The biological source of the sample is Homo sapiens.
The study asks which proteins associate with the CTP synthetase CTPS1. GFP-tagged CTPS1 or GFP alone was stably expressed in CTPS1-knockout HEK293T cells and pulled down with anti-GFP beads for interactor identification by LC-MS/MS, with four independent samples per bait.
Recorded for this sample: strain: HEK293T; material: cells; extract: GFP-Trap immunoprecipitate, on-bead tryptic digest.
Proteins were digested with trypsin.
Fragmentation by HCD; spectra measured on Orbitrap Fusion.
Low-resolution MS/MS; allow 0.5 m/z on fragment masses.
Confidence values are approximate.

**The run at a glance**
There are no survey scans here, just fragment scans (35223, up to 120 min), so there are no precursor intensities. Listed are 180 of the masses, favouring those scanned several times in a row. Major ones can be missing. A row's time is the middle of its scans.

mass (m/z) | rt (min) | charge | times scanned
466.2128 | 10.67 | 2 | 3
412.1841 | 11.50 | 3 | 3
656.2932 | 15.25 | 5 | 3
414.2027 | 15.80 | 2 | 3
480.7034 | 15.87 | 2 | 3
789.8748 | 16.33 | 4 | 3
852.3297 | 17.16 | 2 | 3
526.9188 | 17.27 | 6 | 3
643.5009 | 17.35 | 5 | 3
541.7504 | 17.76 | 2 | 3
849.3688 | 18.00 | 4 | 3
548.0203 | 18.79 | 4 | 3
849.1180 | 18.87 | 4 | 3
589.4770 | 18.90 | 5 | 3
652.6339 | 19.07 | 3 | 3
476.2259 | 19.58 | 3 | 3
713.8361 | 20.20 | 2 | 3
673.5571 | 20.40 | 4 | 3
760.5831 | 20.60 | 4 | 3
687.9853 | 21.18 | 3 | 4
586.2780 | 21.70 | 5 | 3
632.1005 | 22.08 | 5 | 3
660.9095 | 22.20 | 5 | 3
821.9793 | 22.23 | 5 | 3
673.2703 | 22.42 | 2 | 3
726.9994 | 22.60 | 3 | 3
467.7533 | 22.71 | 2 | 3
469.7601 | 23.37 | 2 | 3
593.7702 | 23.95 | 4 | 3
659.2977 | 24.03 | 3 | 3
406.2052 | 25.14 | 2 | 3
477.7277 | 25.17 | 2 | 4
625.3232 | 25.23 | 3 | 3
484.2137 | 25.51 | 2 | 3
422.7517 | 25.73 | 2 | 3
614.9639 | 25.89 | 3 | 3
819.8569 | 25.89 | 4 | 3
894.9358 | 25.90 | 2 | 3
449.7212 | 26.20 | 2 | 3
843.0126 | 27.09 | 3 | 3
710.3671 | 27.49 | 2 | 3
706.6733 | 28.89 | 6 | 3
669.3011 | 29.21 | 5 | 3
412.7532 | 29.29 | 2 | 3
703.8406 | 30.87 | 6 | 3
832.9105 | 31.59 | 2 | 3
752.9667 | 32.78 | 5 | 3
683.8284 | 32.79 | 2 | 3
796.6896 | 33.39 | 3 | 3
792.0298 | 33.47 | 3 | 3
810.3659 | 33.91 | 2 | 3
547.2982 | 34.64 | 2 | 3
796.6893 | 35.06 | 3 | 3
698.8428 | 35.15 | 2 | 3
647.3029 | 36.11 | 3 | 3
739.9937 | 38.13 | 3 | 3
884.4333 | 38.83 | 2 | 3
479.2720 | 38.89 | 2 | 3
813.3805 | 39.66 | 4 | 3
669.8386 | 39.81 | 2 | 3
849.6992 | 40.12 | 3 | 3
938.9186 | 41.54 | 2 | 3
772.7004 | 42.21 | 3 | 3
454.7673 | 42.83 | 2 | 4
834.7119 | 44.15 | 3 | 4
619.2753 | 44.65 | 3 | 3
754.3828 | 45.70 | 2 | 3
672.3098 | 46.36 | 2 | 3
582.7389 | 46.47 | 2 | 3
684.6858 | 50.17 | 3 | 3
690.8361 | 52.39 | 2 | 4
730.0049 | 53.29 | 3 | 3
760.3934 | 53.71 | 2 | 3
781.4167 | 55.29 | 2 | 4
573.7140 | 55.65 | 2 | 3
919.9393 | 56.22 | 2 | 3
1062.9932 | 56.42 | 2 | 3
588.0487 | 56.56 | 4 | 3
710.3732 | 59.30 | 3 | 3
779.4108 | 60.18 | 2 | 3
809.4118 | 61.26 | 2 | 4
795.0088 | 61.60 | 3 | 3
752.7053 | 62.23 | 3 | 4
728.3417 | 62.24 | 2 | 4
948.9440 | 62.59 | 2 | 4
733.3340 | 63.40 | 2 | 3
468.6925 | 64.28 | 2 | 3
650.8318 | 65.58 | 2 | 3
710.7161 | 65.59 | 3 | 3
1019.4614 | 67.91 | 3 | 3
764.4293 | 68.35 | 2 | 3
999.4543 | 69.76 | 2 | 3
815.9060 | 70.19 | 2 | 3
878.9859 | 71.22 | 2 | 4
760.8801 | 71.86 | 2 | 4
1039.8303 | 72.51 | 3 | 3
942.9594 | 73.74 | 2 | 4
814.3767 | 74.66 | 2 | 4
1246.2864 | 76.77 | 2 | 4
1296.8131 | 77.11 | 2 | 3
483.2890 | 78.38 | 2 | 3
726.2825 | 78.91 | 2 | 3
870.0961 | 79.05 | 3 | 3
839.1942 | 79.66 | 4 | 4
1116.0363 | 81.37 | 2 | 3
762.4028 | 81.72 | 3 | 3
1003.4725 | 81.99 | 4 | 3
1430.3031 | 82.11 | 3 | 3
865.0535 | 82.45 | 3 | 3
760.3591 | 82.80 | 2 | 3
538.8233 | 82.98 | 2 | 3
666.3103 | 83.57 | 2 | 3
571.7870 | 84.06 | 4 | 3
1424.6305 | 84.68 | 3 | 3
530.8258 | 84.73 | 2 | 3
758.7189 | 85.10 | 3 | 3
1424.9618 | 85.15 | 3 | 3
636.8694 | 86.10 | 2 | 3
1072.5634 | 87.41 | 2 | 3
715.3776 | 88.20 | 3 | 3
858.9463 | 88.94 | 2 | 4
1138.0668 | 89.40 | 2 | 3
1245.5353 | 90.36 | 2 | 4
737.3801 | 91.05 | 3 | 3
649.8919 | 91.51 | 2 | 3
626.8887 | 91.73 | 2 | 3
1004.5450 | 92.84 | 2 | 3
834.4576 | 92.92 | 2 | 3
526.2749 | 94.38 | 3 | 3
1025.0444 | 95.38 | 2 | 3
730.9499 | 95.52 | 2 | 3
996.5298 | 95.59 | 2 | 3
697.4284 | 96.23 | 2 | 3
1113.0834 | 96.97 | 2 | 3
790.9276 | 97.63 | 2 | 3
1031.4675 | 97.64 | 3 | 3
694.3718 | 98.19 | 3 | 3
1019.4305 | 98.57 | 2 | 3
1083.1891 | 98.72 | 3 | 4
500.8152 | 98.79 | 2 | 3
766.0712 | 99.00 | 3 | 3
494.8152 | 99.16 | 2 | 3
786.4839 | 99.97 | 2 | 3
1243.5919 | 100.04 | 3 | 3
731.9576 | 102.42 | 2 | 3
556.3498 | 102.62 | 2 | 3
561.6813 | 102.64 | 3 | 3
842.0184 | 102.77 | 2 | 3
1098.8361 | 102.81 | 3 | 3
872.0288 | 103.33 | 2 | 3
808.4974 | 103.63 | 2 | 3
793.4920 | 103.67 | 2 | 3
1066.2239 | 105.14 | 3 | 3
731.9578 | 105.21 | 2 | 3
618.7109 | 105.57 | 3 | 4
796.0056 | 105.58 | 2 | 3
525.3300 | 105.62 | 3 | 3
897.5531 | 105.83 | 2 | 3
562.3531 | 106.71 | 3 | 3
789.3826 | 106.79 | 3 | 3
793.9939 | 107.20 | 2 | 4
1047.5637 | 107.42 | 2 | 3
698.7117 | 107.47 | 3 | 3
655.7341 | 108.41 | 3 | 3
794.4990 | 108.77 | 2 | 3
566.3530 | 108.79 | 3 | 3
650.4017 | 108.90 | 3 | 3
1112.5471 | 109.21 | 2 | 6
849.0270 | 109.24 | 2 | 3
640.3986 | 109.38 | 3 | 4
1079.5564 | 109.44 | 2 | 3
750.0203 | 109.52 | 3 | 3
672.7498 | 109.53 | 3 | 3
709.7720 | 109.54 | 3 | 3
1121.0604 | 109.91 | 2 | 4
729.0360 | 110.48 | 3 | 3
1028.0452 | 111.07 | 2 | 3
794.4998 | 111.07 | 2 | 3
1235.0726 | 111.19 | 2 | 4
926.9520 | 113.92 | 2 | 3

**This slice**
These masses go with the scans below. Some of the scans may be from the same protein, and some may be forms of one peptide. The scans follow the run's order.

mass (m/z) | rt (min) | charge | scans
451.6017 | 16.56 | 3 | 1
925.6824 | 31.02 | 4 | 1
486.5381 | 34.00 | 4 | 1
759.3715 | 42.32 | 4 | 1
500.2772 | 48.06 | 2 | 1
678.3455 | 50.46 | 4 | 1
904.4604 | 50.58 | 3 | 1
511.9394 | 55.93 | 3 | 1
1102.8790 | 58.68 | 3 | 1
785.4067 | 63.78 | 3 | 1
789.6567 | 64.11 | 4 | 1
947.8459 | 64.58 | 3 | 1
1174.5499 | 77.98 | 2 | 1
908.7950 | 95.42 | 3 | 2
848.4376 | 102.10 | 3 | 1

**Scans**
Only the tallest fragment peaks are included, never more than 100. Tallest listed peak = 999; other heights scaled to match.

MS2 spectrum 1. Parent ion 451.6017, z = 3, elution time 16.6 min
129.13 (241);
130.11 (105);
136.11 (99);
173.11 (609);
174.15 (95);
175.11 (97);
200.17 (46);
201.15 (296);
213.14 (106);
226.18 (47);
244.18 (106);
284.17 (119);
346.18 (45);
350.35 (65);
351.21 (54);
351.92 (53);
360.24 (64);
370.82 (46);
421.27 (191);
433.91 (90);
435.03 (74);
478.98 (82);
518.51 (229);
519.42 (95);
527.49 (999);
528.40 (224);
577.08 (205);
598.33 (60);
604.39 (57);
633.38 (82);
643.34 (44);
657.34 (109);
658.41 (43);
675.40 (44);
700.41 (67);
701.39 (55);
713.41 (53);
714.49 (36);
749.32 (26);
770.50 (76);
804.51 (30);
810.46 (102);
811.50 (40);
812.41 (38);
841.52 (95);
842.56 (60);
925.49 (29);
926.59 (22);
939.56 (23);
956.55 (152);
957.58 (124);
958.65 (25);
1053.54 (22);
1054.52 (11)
Rank 1: SLVPDALERKPK (near certain)
Protein: Serine racemase (SRR, Q9GZT4)
Assignments: 244.18 = y2 | 528.40 = y4 | 657.34 = y5 | 770.50 = y6 | 841.52 = y7 | 421.27 = y7++ | 956.55 = y8 | 478.98 = y8++ | 1053.54 = y9 | 527.49 = y9++ | 577.08 = y10++ | 633.38 = y11++ | 201.15 = b2 | 129.13 = y1-H2O | 226.18 = y2-H2O | 939.56 = y8-NH3 | 518.51 = y9-H2O++ | 173.11 = a2 | 658.41 = y5 iso1 | 842.56 = y7 iso1 | 1054.52 = y9 iso1

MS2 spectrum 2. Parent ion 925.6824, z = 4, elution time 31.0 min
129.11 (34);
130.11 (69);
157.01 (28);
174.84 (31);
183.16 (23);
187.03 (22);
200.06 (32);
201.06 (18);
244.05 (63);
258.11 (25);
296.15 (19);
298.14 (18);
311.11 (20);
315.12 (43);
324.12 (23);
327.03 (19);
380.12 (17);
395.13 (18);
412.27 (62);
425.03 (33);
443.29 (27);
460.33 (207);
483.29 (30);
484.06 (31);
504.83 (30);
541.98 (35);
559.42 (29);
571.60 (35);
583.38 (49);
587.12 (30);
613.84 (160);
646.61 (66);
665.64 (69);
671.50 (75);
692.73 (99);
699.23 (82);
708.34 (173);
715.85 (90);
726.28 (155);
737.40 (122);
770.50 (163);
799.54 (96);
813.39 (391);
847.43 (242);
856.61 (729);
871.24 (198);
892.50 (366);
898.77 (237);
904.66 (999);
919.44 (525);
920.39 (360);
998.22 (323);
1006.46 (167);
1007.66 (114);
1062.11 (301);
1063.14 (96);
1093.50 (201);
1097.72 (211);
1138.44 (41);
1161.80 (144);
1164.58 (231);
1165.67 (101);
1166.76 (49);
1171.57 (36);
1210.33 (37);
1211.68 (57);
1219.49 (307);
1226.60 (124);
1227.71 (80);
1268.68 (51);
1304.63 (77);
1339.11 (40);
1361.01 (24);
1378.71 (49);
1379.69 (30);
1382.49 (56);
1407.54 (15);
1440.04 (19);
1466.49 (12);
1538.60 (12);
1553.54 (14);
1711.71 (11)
Rank 1: LHREFHHGPDPTDTAPGEQAQDVASSPPESSFQK (very likely)
Protein: Endoplasmic reticulum resident protein 44 (ERP44, Q9BS26)
Assignments: 919.44 = y8 | 460.33 = y8++ | 1006.46 = y9 | 1093.50 = y10 | 1164.58 = y11 | 1378.71 = y13 | 1138.44 = y22++ | 1226.60 = b10 | 613.84 = b10++ | 770.50 = b13++ | 1711.71 = b15 | 856.61 = b15++ | 904.66 = b16++ | 998.22 = b18++ | 1062.11 = b19++ | 1097.72 = b20++ | 1161.80 = b21++ | 1219.49 = b22++ | 813.39 = b22+++ | 1268.68 = b23++ | 898.77 = b25+++ | 129.11 = y1-H2O | 130.11 = y1-NH3 | 258.11 = y2-NH3 | 847.43 = b15-H2O++ | 708.34 = y6-NH3 or b19+++ | 726.28 = b20-H2O+++ or b20-NH3+++ | 920.39 = y8 iso1 | 1165.67 = y11 iso1 | 1227.71 = b10 iso1 | 1379.69 = y13 iso1

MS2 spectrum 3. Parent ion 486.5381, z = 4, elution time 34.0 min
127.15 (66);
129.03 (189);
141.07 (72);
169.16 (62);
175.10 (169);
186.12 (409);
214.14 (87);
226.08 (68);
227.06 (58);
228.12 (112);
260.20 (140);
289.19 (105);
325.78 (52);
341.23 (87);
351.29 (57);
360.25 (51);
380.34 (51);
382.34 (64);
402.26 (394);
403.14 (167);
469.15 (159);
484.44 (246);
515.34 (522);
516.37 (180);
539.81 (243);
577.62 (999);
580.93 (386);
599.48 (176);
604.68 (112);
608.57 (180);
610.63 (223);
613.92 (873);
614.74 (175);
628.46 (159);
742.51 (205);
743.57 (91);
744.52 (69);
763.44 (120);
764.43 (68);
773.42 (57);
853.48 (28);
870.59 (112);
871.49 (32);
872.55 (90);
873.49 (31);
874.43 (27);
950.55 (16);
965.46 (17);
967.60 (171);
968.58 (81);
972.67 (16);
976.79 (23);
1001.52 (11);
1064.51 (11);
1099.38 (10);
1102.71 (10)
Rank 1: NVLHRDLKPQNLLINR (near certain)
Protein: Cyclin-dependent kinase 5 (CDK5, Q00535)
Assignments: 175.10 = y1 | 289.19 = y2 | 402.26 = y3 | 515.34 = y4 | 628.46 = y5 | 742.51 = y6 | 870.59 = y7 | 967.60 = y8 | 484.44 = y8++ | 577.62 = y14+++ | 610.63 = y15+++ | 214.14 = b2 | 976.79 = b8 | 853.48 = y7-NH3 | 186.12 = a2 | 539.81 = y13+++ or y9-NH3++ | 516.37 = y4 iso1 | 743.57 = y6 iso1 | 871.49 = y7 iso1 | 968.58 = y8 iso1

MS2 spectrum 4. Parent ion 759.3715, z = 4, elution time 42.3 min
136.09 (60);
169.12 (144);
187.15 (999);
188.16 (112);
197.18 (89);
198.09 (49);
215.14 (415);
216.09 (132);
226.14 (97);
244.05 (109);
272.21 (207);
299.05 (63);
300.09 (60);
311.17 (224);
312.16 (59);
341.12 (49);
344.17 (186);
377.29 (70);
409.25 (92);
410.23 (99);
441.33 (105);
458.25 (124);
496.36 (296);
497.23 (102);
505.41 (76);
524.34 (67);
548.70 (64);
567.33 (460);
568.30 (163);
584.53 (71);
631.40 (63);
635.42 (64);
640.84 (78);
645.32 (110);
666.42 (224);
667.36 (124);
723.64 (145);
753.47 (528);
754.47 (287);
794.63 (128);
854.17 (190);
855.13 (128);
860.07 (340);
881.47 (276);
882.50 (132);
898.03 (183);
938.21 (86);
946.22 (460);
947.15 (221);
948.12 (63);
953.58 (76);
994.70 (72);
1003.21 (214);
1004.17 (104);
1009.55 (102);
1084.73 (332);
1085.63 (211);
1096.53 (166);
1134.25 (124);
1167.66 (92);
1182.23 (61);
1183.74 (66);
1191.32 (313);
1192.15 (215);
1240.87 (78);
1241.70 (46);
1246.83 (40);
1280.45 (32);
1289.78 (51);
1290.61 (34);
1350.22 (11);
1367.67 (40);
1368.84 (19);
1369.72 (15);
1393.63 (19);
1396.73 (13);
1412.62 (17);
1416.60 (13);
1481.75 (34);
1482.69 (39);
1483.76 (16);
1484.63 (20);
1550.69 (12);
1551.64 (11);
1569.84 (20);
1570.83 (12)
Rank 1: TLENPVNVYNPSHSDSLASQQSVASHPR (near certain)
Protein: Protein transport protein Sec16A (SEC16A, O15027)
Assignments: 272.21 = y2 | 409.25 = y3 | 496.36 = y4 | 567.33 = y5 | 666.42 = y6 | 753.47 = y7 | 377.29 = y7++ | 881.47 = y8 | 1009.55 = y9 | 505.41 = y9++ | 1096.53 = y10 | 1167.66 = y11 | 584.53 = y11++ | 640.84 = y12++ | 1367.67 = y13 | 1482.69 = y14 | 1569.84 = y15 | 854.17 = y16++ | 946.22 = y18++ | 1003.21 = y19++ | 1084.73 = y20++ | 723.64 = y20+++ | 1134.25 = y21++ | 1191.32 = y22++ | 794.63 = y22+++ | 1240.87 = y23++ | 860.07 = y24+++ | 215.14 = b2 | 344.17 = b3 | 458.25 = b4 | 1182.23 = y22-H2O++ | 197.18 = b2-H2O | 187.15 = a2 | 136.09 = imm. Y | 497.23 = y4 iso1 | 568.30 = y5 iso1 | 667.36 = y6 iso1 | 754.47 = y7 iso1 | 882.50 = y8 iso1 | 1368.84 = y13 iso1 | 1483.76 = y14 iso1 | 1570.83 = y15 iso1

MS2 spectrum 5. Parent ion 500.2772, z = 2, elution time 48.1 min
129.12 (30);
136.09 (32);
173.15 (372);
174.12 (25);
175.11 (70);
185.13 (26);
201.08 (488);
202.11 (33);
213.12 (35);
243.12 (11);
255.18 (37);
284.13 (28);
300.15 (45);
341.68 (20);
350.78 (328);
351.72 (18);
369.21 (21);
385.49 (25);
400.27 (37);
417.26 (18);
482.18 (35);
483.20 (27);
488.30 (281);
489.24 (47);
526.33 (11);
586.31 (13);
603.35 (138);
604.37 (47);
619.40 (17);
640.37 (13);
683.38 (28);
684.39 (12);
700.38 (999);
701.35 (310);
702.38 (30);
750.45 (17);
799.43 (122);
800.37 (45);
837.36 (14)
Against scan 1, this peptide measures about 353.24 Da lighter. Recurring here: that scan's b2. Moved by the same mass: scan 1's y4 to 175.11 (y1 here), y6 to 417.26 (y3 here), y7 to 488.30 (y4 here), y8 to 603.35 (y5 here), y9 to 700.38 (y6 here).
Rank 1: SLVPDALER (near certain)
Protein: Serine racemase (SRR, Q9GZT4)
Assignments: 175.11 = y1 | 417.26 = y3 | 488.30 = y4 | 603.35 = y5 | 700.38 = y6 | 350.78 = y6++ | 799.43 = y7 | 201.08 = b2 | 300.15 = b3 | 683.38 = y6-NH3 | 173.15 = a2 | 369.21 = a4 | 489.24 = y4 iso1 | 604.37 = y5 iso1 | 684.39 = y6-NH3 iso1 | 701.35 = y6 iso1 | 800.37 = y7 iso1

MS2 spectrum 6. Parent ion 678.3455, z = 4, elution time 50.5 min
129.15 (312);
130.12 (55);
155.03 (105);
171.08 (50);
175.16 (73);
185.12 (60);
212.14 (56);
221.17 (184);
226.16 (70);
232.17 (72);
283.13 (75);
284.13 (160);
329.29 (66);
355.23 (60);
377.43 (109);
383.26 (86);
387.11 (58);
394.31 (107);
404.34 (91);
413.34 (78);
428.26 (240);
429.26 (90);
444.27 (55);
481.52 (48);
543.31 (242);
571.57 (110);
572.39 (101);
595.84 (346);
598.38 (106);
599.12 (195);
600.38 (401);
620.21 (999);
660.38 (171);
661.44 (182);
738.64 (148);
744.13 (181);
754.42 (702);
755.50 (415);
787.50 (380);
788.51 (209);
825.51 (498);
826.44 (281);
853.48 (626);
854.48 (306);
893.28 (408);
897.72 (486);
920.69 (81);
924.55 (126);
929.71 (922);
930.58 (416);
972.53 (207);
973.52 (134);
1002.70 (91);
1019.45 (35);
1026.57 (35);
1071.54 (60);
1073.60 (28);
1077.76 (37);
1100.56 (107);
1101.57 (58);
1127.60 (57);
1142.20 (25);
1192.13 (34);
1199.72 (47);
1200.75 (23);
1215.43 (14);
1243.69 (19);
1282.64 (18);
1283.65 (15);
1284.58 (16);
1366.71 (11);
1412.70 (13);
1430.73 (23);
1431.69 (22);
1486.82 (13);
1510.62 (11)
Rank 1: RTEGVGPGVPGEVEM[+15.9949]VKGQPFDVGPR (near certain)
Protein: Mitogen-activated protein kinase 3 (MAPK3, P27361)
Assignments: 175.16 = y1 | 329.29 = y3 | 428.26 = y4 | 787.50 = y7 | 394.31 = y7++ | 972.53 = y9 | 1100.56 = y10 | 1199.72 = y11 | 738.64 = y13++ | 929.71 = y17++ | 620.21 = y17+++ | 387.11 = b3 | 444.27 = b4 | 600.38 = b6 | 754.42 = b8 | 853.48 = b9 | 1142.20 = b22++ | 920.69 = y17-H2O++ | 129.15 = a1 | 825.51 = a9 | 543.31 = y5 or b5 | 429.26 = y4 iso1 | 755.50 = b8 iso1 | 788.51 = y7 iso1 | 854.48 = b9 iso1 | 973.52 = y9 iso1 | 1101.57 = y10 iso1 | 1200.75 = y11 iso1

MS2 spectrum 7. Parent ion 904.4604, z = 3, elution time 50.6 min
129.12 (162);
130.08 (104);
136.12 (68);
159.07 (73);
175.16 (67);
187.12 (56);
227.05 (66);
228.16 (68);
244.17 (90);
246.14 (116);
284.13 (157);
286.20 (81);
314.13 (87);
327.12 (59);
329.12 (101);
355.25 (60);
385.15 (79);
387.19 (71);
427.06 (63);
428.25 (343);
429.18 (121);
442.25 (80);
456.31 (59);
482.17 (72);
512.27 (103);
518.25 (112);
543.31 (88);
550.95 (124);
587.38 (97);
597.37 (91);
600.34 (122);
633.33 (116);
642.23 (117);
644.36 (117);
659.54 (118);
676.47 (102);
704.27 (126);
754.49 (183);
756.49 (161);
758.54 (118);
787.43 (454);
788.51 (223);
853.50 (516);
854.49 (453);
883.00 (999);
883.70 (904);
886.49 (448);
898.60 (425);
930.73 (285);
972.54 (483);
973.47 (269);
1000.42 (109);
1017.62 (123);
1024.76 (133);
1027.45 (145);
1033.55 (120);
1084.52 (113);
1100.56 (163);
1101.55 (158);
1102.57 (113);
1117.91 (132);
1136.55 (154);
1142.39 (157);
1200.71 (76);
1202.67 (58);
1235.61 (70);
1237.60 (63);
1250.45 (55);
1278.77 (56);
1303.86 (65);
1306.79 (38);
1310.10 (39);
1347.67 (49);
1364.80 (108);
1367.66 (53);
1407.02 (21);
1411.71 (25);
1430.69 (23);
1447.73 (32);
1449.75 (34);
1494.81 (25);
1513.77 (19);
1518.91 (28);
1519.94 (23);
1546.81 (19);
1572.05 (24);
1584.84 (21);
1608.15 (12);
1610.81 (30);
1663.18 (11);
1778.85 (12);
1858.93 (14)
Rank 1: RTEGVGPGVPGEVEM[+15.9949]VKGQPFDVGPR with an M+1 precursor (very likely)
Protein: Mitogen-activated protein kinase 3 (MAPK3, P27361)
Assignments: 175.16 = y1 | 329.12 = y3 | 428.25 = y4 | 787.43 = y7 | 972.54 = y9 | 1100.56 = y10 | 550.95 = y10++ | 387.19 = b3 | 600.34 = b6 | 754.49 = b8 | 853.50 = b9 | 1136.55 = b12 | 1235.61 = b13 | 1364.80 = b14 | 1610.81 = b16 | 898.60 = b18++ | 642.23 = b19+++ | 1142.39 = b22++ | 1347.67 = b14-NH3 | 1778.85 = b18-NH3 | 129.12 = a1 | 543.31 = y5 or b5 | 756.49 = b15++ or y22+++ | 1084.52 = y21++ or b21++ | 429.18 = y4 iso1 | 788.51 = y7 iso1 | 973.47 = y9 iso1

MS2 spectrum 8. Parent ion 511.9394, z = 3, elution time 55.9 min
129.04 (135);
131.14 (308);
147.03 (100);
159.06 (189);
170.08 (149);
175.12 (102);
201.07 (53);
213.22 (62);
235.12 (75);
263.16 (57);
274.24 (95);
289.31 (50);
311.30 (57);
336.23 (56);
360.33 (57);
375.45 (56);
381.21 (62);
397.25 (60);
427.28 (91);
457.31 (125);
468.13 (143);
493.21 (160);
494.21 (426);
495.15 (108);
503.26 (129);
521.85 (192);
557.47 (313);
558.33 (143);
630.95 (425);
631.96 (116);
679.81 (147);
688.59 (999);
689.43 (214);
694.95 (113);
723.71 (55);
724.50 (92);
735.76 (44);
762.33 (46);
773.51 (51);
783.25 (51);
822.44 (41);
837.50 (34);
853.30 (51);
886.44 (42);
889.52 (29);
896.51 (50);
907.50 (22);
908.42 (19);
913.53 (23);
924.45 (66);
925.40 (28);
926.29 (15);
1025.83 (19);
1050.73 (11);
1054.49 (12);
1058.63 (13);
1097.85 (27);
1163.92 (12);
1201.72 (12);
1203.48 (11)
Rank 1: SADFAELEVLRQR (near certain)
Protein: Protein timeless homolog (TIMELESS, Q9UNS1)
Assignments: 175.12 = y1 | 336.23 = y5++ | 913.53 = y7 | 457.31 = y7++ | 521.85 = y8++ | 557.47 = y9++ | 630.95 = y10++ | 688.59 = y11++ | 159.06 = b2 | 274.24 = b3 | 311.30 = b6++ | 896.51 = y7-NH3 | 131.14 = a2

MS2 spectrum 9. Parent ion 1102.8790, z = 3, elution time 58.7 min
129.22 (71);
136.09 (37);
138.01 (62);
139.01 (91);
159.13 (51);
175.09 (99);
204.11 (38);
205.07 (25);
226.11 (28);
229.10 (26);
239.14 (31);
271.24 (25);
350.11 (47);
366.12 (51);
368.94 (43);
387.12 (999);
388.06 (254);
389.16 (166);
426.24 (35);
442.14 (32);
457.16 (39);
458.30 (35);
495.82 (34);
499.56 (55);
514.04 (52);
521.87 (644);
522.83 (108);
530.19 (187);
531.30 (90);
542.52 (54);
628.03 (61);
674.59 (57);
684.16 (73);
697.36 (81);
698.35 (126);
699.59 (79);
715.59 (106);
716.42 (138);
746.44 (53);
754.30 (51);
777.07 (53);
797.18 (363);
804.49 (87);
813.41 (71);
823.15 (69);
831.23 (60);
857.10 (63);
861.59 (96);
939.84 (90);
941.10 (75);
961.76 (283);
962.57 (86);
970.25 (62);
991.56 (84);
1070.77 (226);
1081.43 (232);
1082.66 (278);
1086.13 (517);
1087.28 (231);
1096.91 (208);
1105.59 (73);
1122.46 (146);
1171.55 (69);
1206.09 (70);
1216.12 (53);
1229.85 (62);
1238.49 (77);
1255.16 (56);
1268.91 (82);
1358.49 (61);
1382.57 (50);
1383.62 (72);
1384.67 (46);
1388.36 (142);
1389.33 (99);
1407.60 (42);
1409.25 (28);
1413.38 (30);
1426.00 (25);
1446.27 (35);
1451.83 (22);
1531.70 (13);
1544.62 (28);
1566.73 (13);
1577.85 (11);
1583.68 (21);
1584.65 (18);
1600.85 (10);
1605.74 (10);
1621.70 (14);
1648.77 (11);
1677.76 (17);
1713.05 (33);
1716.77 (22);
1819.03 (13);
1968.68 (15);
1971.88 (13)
Rank 1: SGRNDGLLALSSPDAEEPQLPDGTGREGPAAAR with an M+2 precursor (very likely)
Protein: a variant or close relative of Protein transport protein Sec16A (SEC16A, O15027)
Assignments: 175.09 = y1 | 159.13 = y3++ | 521.87 = y11++ | 628.03 = y13++ | 797.18 = y16++ | 861.59 = y17++ | 961.76 = y19++ | 1388.36 = y28++ | 530.19 = b5 | 813.41 = b8 | 1171.55 = b12 | 1383.62 = b14 | 1583.68 = b16 | 857.10 = b17++ | 229.10 = y2-NH3 | 387.12 = a4 | 1384.67 = b14 iso1 | 1584.65 = b16 iso1

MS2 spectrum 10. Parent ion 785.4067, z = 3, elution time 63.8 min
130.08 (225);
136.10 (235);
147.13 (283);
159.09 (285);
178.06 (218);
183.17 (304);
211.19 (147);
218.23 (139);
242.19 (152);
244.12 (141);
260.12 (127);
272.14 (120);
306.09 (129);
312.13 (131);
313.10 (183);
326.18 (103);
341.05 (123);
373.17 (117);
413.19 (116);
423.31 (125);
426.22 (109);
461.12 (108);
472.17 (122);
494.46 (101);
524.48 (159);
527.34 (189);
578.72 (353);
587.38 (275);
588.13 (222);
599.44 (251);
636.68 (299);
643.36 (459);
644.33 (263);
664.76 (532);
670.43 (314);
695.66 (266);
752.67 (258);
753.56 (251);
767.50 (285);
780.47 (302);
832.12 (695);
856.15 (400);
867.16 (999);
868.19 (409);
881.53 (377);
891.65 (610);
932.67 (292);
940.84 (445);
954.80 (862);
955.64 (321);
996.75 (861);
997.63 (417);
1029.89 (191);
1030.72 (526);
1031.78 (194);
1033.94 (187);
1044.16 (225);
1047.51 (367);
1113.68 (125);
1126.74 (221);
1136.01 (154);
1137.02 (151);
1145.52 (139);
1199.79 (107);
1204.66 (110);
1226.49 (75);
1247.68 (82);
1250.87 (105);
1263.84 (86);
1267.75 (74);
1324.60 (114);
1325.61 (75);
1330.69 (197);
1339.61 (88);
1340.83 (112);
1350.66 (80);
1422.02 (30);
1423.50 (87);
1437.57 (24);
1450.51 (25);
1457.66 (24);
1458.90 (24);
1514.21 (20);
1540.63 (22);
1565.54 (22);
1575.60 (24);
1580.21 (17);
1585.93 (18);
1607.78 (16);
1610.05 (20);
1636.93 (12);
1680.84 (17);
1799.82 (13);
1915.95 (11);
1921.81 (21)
Rank 1: no confident match

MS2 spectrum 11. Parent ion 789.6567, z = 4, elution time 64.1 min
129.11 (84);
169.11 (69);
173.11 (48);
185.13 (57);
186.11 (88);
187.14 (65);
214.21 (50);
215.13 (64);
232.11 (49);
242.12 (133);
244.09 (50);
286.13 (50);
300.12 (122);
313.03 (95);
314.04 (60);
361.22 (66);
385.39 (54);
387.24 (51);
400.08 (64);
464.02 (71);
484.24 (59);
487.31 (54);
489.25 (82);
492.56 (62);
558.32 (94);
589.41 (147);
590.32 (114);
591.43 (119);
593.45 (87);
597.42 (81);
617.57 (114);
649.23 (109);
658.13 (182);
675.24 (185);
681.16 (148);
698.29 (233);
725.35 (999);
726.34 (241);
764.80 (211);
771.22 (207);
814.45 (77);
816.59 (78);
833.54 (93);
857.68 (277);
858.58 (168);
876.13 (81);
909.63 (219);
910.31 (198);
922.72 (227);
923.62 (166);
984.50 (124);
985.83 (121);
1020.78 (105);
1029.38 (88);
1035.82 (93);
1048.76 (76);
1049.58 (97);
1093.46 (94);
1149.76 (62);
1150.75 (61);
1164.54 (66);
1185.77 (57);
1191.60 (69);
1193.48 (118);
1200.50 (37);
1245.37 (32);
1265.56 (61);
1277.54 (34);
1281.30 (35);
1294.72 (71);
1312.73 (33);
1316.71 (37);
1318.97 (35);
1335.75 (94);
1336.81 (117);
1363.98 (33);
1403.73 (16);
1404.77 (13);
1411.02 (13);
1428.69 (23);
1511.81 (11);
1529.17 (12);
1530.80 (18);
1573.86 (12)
Rank 1: KADVSEQVSNGPVESVTLENSPLVWKEGR with an M+1 precursor (very likely)
Protein: Striatin-4 (STRN4, Q9NRL3)
Assignments: 232.11 = y2 | 361.22 = y3 | 489.25 = y4 | 675.24 = y5 | 984.50 = y8 | 1185.77 = y10 | 593.45 = y10++ | 922.72 = y16++ | 1020.78 = y18++ | 1149.76 = y21++ | 558.32 = b11++ | 214.21 = y2-H2O | 215.13 = y2-NH3 | 484.24 = b5-NH3 | 1294.72 = b13-NH3 | 658.13 = y11++ or y5-NH3 | 764.80 = b15++ or y13++ | 857.68 = y15++ or b8 | 985.83 = b19++ or y27+++

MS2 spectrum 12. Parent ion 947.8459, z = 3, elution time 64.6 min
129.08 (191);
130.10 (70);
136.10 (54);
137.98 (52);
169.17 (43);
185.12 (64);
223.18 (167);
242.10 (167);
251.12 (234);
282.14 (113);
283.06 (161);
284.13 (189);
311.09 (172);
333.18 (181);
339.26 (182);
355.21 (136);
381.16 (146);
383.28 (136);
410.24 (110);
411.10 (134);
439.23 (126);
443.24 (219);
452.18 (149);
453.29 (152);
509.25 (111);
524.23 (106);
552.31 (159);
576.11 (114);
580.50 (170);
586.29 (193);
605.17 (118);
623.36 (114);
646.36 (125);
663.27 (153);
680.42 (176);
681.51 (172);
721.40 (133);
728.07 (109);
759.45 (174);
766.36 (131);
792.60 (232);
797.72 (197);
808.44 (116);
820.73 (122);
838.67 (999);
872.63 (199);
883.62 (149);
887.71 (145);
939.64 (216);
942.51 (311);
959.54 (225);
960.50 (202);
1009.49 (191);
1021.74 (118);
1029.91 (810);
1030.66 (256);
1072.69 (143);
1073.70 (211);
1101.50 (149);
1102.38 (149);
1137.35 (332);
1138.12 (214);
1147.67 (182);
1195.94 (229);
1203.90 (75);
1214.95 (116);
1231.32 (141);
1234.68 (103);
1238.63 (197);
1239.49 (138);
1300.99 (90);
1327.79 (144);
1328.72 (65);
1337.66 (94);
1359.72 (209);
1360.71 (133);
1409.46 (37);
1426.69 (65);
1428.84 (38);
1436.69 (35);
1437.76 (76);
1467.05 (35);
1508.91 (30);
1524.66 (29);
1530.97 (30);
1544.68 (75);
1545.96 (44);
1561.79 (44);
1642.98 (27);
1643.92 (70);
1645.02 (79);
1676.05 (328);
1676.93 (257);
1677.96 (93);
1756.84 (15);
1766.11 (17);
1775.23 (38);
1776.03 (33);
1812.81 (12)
Rank 1: LQGNGVAGSPSVVPAAVVSAAHIQTSPQAK (near certain)
Protein: E3 ubiquitin-protein ligase SH3RF1 (SH3RF1, Q7Z6J0)
Assignments: 443.24 = y4 | 759.45 = y7 | 1009.49 = y9 | 1238.63 = y12 | 1337.66 = y13 | 1436.69 = y14 | 1676.05 = y17 | 838.67 = y17++ | 1029.91 = y21++ | 1101.50 = y23++ | 1137.35 = y24++ | 1300.99 = y28++ | 242.10 = b2 | 129.08 = y1-H2O | 1561.79 = y16-NH3 | 282.14 = b3-NH3 | 452.18 = b5-H2O | 453.29 = b5-NH3 | 552.31 = b6-NH3 | 766.36 = b9-H2O | 1147.67 = b25-H2O++ | 872.63 = b20-H2O++ or y8 | 1239.49 = y12 iso1 | 1676.93 = y17 iso1

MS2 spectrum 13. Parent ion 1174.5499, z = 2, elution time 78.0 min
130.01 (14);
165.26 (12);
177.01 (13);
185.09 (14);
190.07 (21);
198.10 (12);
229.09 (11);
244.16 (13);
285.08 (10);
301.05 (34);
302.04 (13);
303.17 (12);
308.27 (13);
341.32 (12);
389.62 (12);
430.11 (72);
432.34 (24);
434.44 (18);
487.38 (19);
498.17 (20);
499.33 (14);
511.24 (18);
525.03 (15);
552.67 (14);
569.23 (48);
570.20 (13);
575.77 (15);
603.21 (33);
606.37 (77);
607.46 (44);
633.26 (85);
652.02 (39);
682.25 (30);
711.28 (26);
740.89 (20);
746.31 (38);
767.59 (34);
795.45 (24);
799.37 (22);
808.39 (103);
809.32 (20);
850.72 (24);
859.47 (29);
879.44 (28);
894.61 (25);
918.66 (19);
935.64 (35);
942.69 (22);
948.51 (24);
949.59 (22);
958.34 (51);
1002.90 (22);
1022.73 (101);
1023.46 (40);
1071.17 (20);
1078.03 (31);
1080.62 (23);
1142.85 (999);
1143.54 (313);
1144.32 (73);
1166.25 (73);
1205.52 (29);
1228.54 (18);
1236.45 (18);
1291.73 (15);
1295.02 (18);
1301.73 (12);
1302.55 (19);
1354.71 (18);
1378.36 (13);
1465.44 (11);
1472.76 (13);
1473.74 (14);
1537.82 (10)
Rank 1: [+42.0106]-M[+15.9949]DEQALLGLNPNADSDFRQR (near certain)
Protein: Exportin-T (XPOT, O43592)
Assignments: 606.37 = y4 | 808.39 = y6 | 1205.52 = y10 | 603.21 = y10++ | 1022.73 = y18++ | 190.07 = b1 | 633.26 = b5 | 746.31 = b6 | 859.47 = b7 | 1143.54 = b10 | 1023.46 = b18++ | 809.32 = y6 iso1

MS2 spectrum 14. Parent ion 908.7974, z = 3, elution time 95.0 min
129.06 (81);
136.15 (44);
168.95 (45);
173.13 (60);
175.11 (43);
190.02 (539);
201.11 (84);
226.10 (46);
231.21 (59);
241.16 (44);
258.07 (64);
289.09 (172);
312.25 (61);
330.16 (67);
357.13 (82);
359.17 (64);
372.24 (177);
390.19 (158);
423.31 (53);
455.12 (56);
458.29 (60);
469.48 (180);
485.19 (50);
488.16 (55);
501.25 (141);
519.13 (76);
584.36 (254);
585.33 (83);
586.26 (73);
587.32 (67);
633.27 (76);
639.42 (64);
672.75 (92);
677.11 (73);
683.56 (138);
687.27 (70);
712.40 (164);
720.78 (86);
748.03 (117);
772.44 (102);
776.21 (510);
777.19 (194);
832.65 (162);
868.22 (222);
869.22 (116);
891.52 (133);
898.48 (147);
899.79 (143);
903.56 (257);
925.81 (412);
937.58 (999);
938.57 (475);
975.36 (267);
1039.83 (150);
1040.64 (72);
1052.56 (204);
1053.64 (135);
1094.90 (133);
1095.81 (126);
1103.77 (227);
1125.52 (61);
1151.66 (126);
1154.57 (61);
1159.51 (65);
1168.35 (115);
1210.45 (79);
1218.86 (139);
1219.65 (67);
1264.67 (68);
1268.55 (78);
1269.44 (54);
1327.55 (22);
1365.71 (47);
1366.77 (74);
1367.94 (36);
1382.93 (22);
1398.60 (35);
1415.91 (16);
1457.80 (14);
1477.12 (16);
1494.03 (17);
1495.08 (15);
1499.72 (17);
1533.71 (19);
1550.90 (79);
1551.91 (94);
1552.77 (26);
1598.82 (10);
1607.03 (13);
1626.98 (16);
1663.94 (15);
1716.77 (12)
Rank 1: [+42.0106]-M[+15.9949]VTEQEVDAIGQTLVDPKQPLQAR (near certain)
Protein: Deoxyhypusine hydroxylase (DOHH, Q9BU89)
Assignments: 175.11 = y1 | 584.36 = y5 | 712.40 = y6 | 937.58 = y8 | 469.48 = y8++ | 1052.56 = y9 | 1151.66 = y10 | 1264.67 = y11 | 1365.71 = y12 | 683.56 = y12++ | 1550.90 = y14 | 1663.94 = y15 | 832.65 = y15++ | 868.22 = y16++ | 925.81 = y17++ | 975.36 = y18++ | 1039.83 = y19++ | 1103.77 = y20++ | 1168.35 = y21++ | 1218.86 = y22++ | 190.02 = b1 | 289.09 = b2 | 390.19 = b3 | 519.13 = b4 | 357.13 = y3-NH3 | 372.24 = b3-H2O | 501.25 = b4-H2O | 776.21 = b6 or y14++ | 585.33 = y5 iso1 | 938.57 = y8 iso1 | 1053.64 = y9 iso1 | 1551.91 = y14 iso1

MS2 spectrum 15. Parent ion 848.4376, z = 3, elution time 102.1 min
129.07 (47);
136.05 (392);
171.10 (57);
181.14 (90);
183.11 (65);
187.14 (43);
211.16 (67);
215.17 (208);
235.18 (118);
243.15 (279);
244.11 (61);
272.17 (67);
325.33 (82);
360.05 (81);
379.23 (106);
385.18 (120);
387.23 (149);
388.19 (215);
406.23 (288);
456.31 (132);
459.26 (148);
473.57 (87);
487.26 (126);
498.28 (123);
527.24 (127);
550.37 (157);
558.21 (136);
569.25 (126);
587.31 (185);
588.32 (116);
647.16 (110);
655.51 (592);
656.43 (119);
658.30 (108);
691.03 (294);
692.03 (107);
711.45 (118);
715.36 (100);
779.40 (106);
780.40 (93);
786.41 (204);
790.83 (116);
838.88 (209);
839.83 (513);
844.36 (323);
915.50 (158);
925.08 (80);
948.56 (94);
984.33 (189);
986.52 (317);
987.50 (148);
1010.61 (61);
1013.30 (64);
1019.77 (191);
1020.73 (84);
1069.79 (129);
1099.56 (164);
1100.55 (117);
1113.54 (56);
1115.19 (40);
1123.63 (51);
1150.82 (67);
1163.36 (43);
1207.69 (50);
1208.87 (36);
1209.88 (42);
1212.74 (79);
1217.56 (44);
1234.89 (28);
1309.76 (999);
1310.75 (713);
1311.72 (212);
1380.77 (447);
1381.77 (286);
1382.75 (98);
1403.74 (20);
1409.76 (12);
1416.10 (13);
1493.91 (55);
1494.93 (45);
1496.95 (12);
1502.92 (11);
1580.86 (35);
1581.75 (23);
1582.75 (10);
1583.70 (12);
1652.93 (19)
Rank 1: ELVDIFVVGQQCPLFEVPGPNSR (toss-up)
Protein: Transcription initiation factor TFIID subunit 1-like (TAF1L, Q8IZX4), if the peptide is right
Assignments: 558.21 = y10++ | 1212.74 = y11 | 658.30 = y12++ | 786.41 = y14++ | 1207.69 = y22++ | 243.15 = b2 | 915.50 = b8 | 715.36 = b13++ | 456.31 = y4-NH3 | 215.17 = a2

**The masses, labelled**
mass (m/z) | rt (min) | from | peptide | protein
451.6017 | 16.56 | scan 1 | SLVPDALERKPK | SRR
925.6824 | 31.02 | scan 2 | LHREFHHGPDPTDTAPGEQAQDVASSPPESSFQK | ERP44
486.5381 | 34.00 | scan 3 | NVLHRDLKPQNLLINR | CDK5
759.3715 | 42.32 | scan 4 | TLENPVNVYNPSHSDSLASQQSVASHPR | SEC16A
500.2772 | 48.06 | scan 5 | SLVPDALER | SRR
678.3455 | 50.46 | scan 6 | RTEGVGPGVPGEVEM[+15.9949]VKGQPFDVGPR | MAPK3
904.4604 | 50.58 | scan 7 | RTEGVGPGVPGEVEM[+15.9949]VKGQPFDVGPR with an M+1 precursor | MAPK3
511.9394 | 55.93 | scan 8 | SADFAELEVLRQR | TIMELESS
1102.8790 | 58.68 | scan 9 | SGRNDGLLALSSPDAEEPQLPDGTGREGPAAAR with an M+2 precursor | a variant or close relative of SEC16A
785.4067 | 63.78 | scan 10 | no label | -
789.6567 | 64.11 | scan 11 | KADVSEQVSNGPVESVTLENSPLVWKEGR with an M+1 precursor | STRN4
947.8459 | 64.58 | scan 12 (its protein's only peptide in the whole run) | LQGNGVAGSPSVVPAAVVSAAHIQTSPQAK | SH3RF1 (rests on one peptide)
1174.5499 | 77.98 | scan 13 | [+42.0106]-M[+15.9949]DEQALLGLNPNADSDFRQR | XPOT
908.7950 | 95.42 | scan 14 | [+42.0106]-M[+15.9949]VTEQEVDAIGQTLVDPKQPLQAR | DOHH
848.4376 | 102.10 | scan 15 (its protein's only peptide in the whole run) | ELVDIFVVGQQCPLFEVPGPNSR (uncertain) | TAF1L, if the peptide is right (rests on one peptide)

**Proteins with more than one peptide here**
- Scans 1 and 5: 2 peptides of Serine racemase (SRR, Q9GZT4). These scans cover residues 66-77 of its 340 residues.
- Scans 4 and 9: 2 peptides of Protein transport protein Sec16A (SEC16A, O15027) or of its close relatives.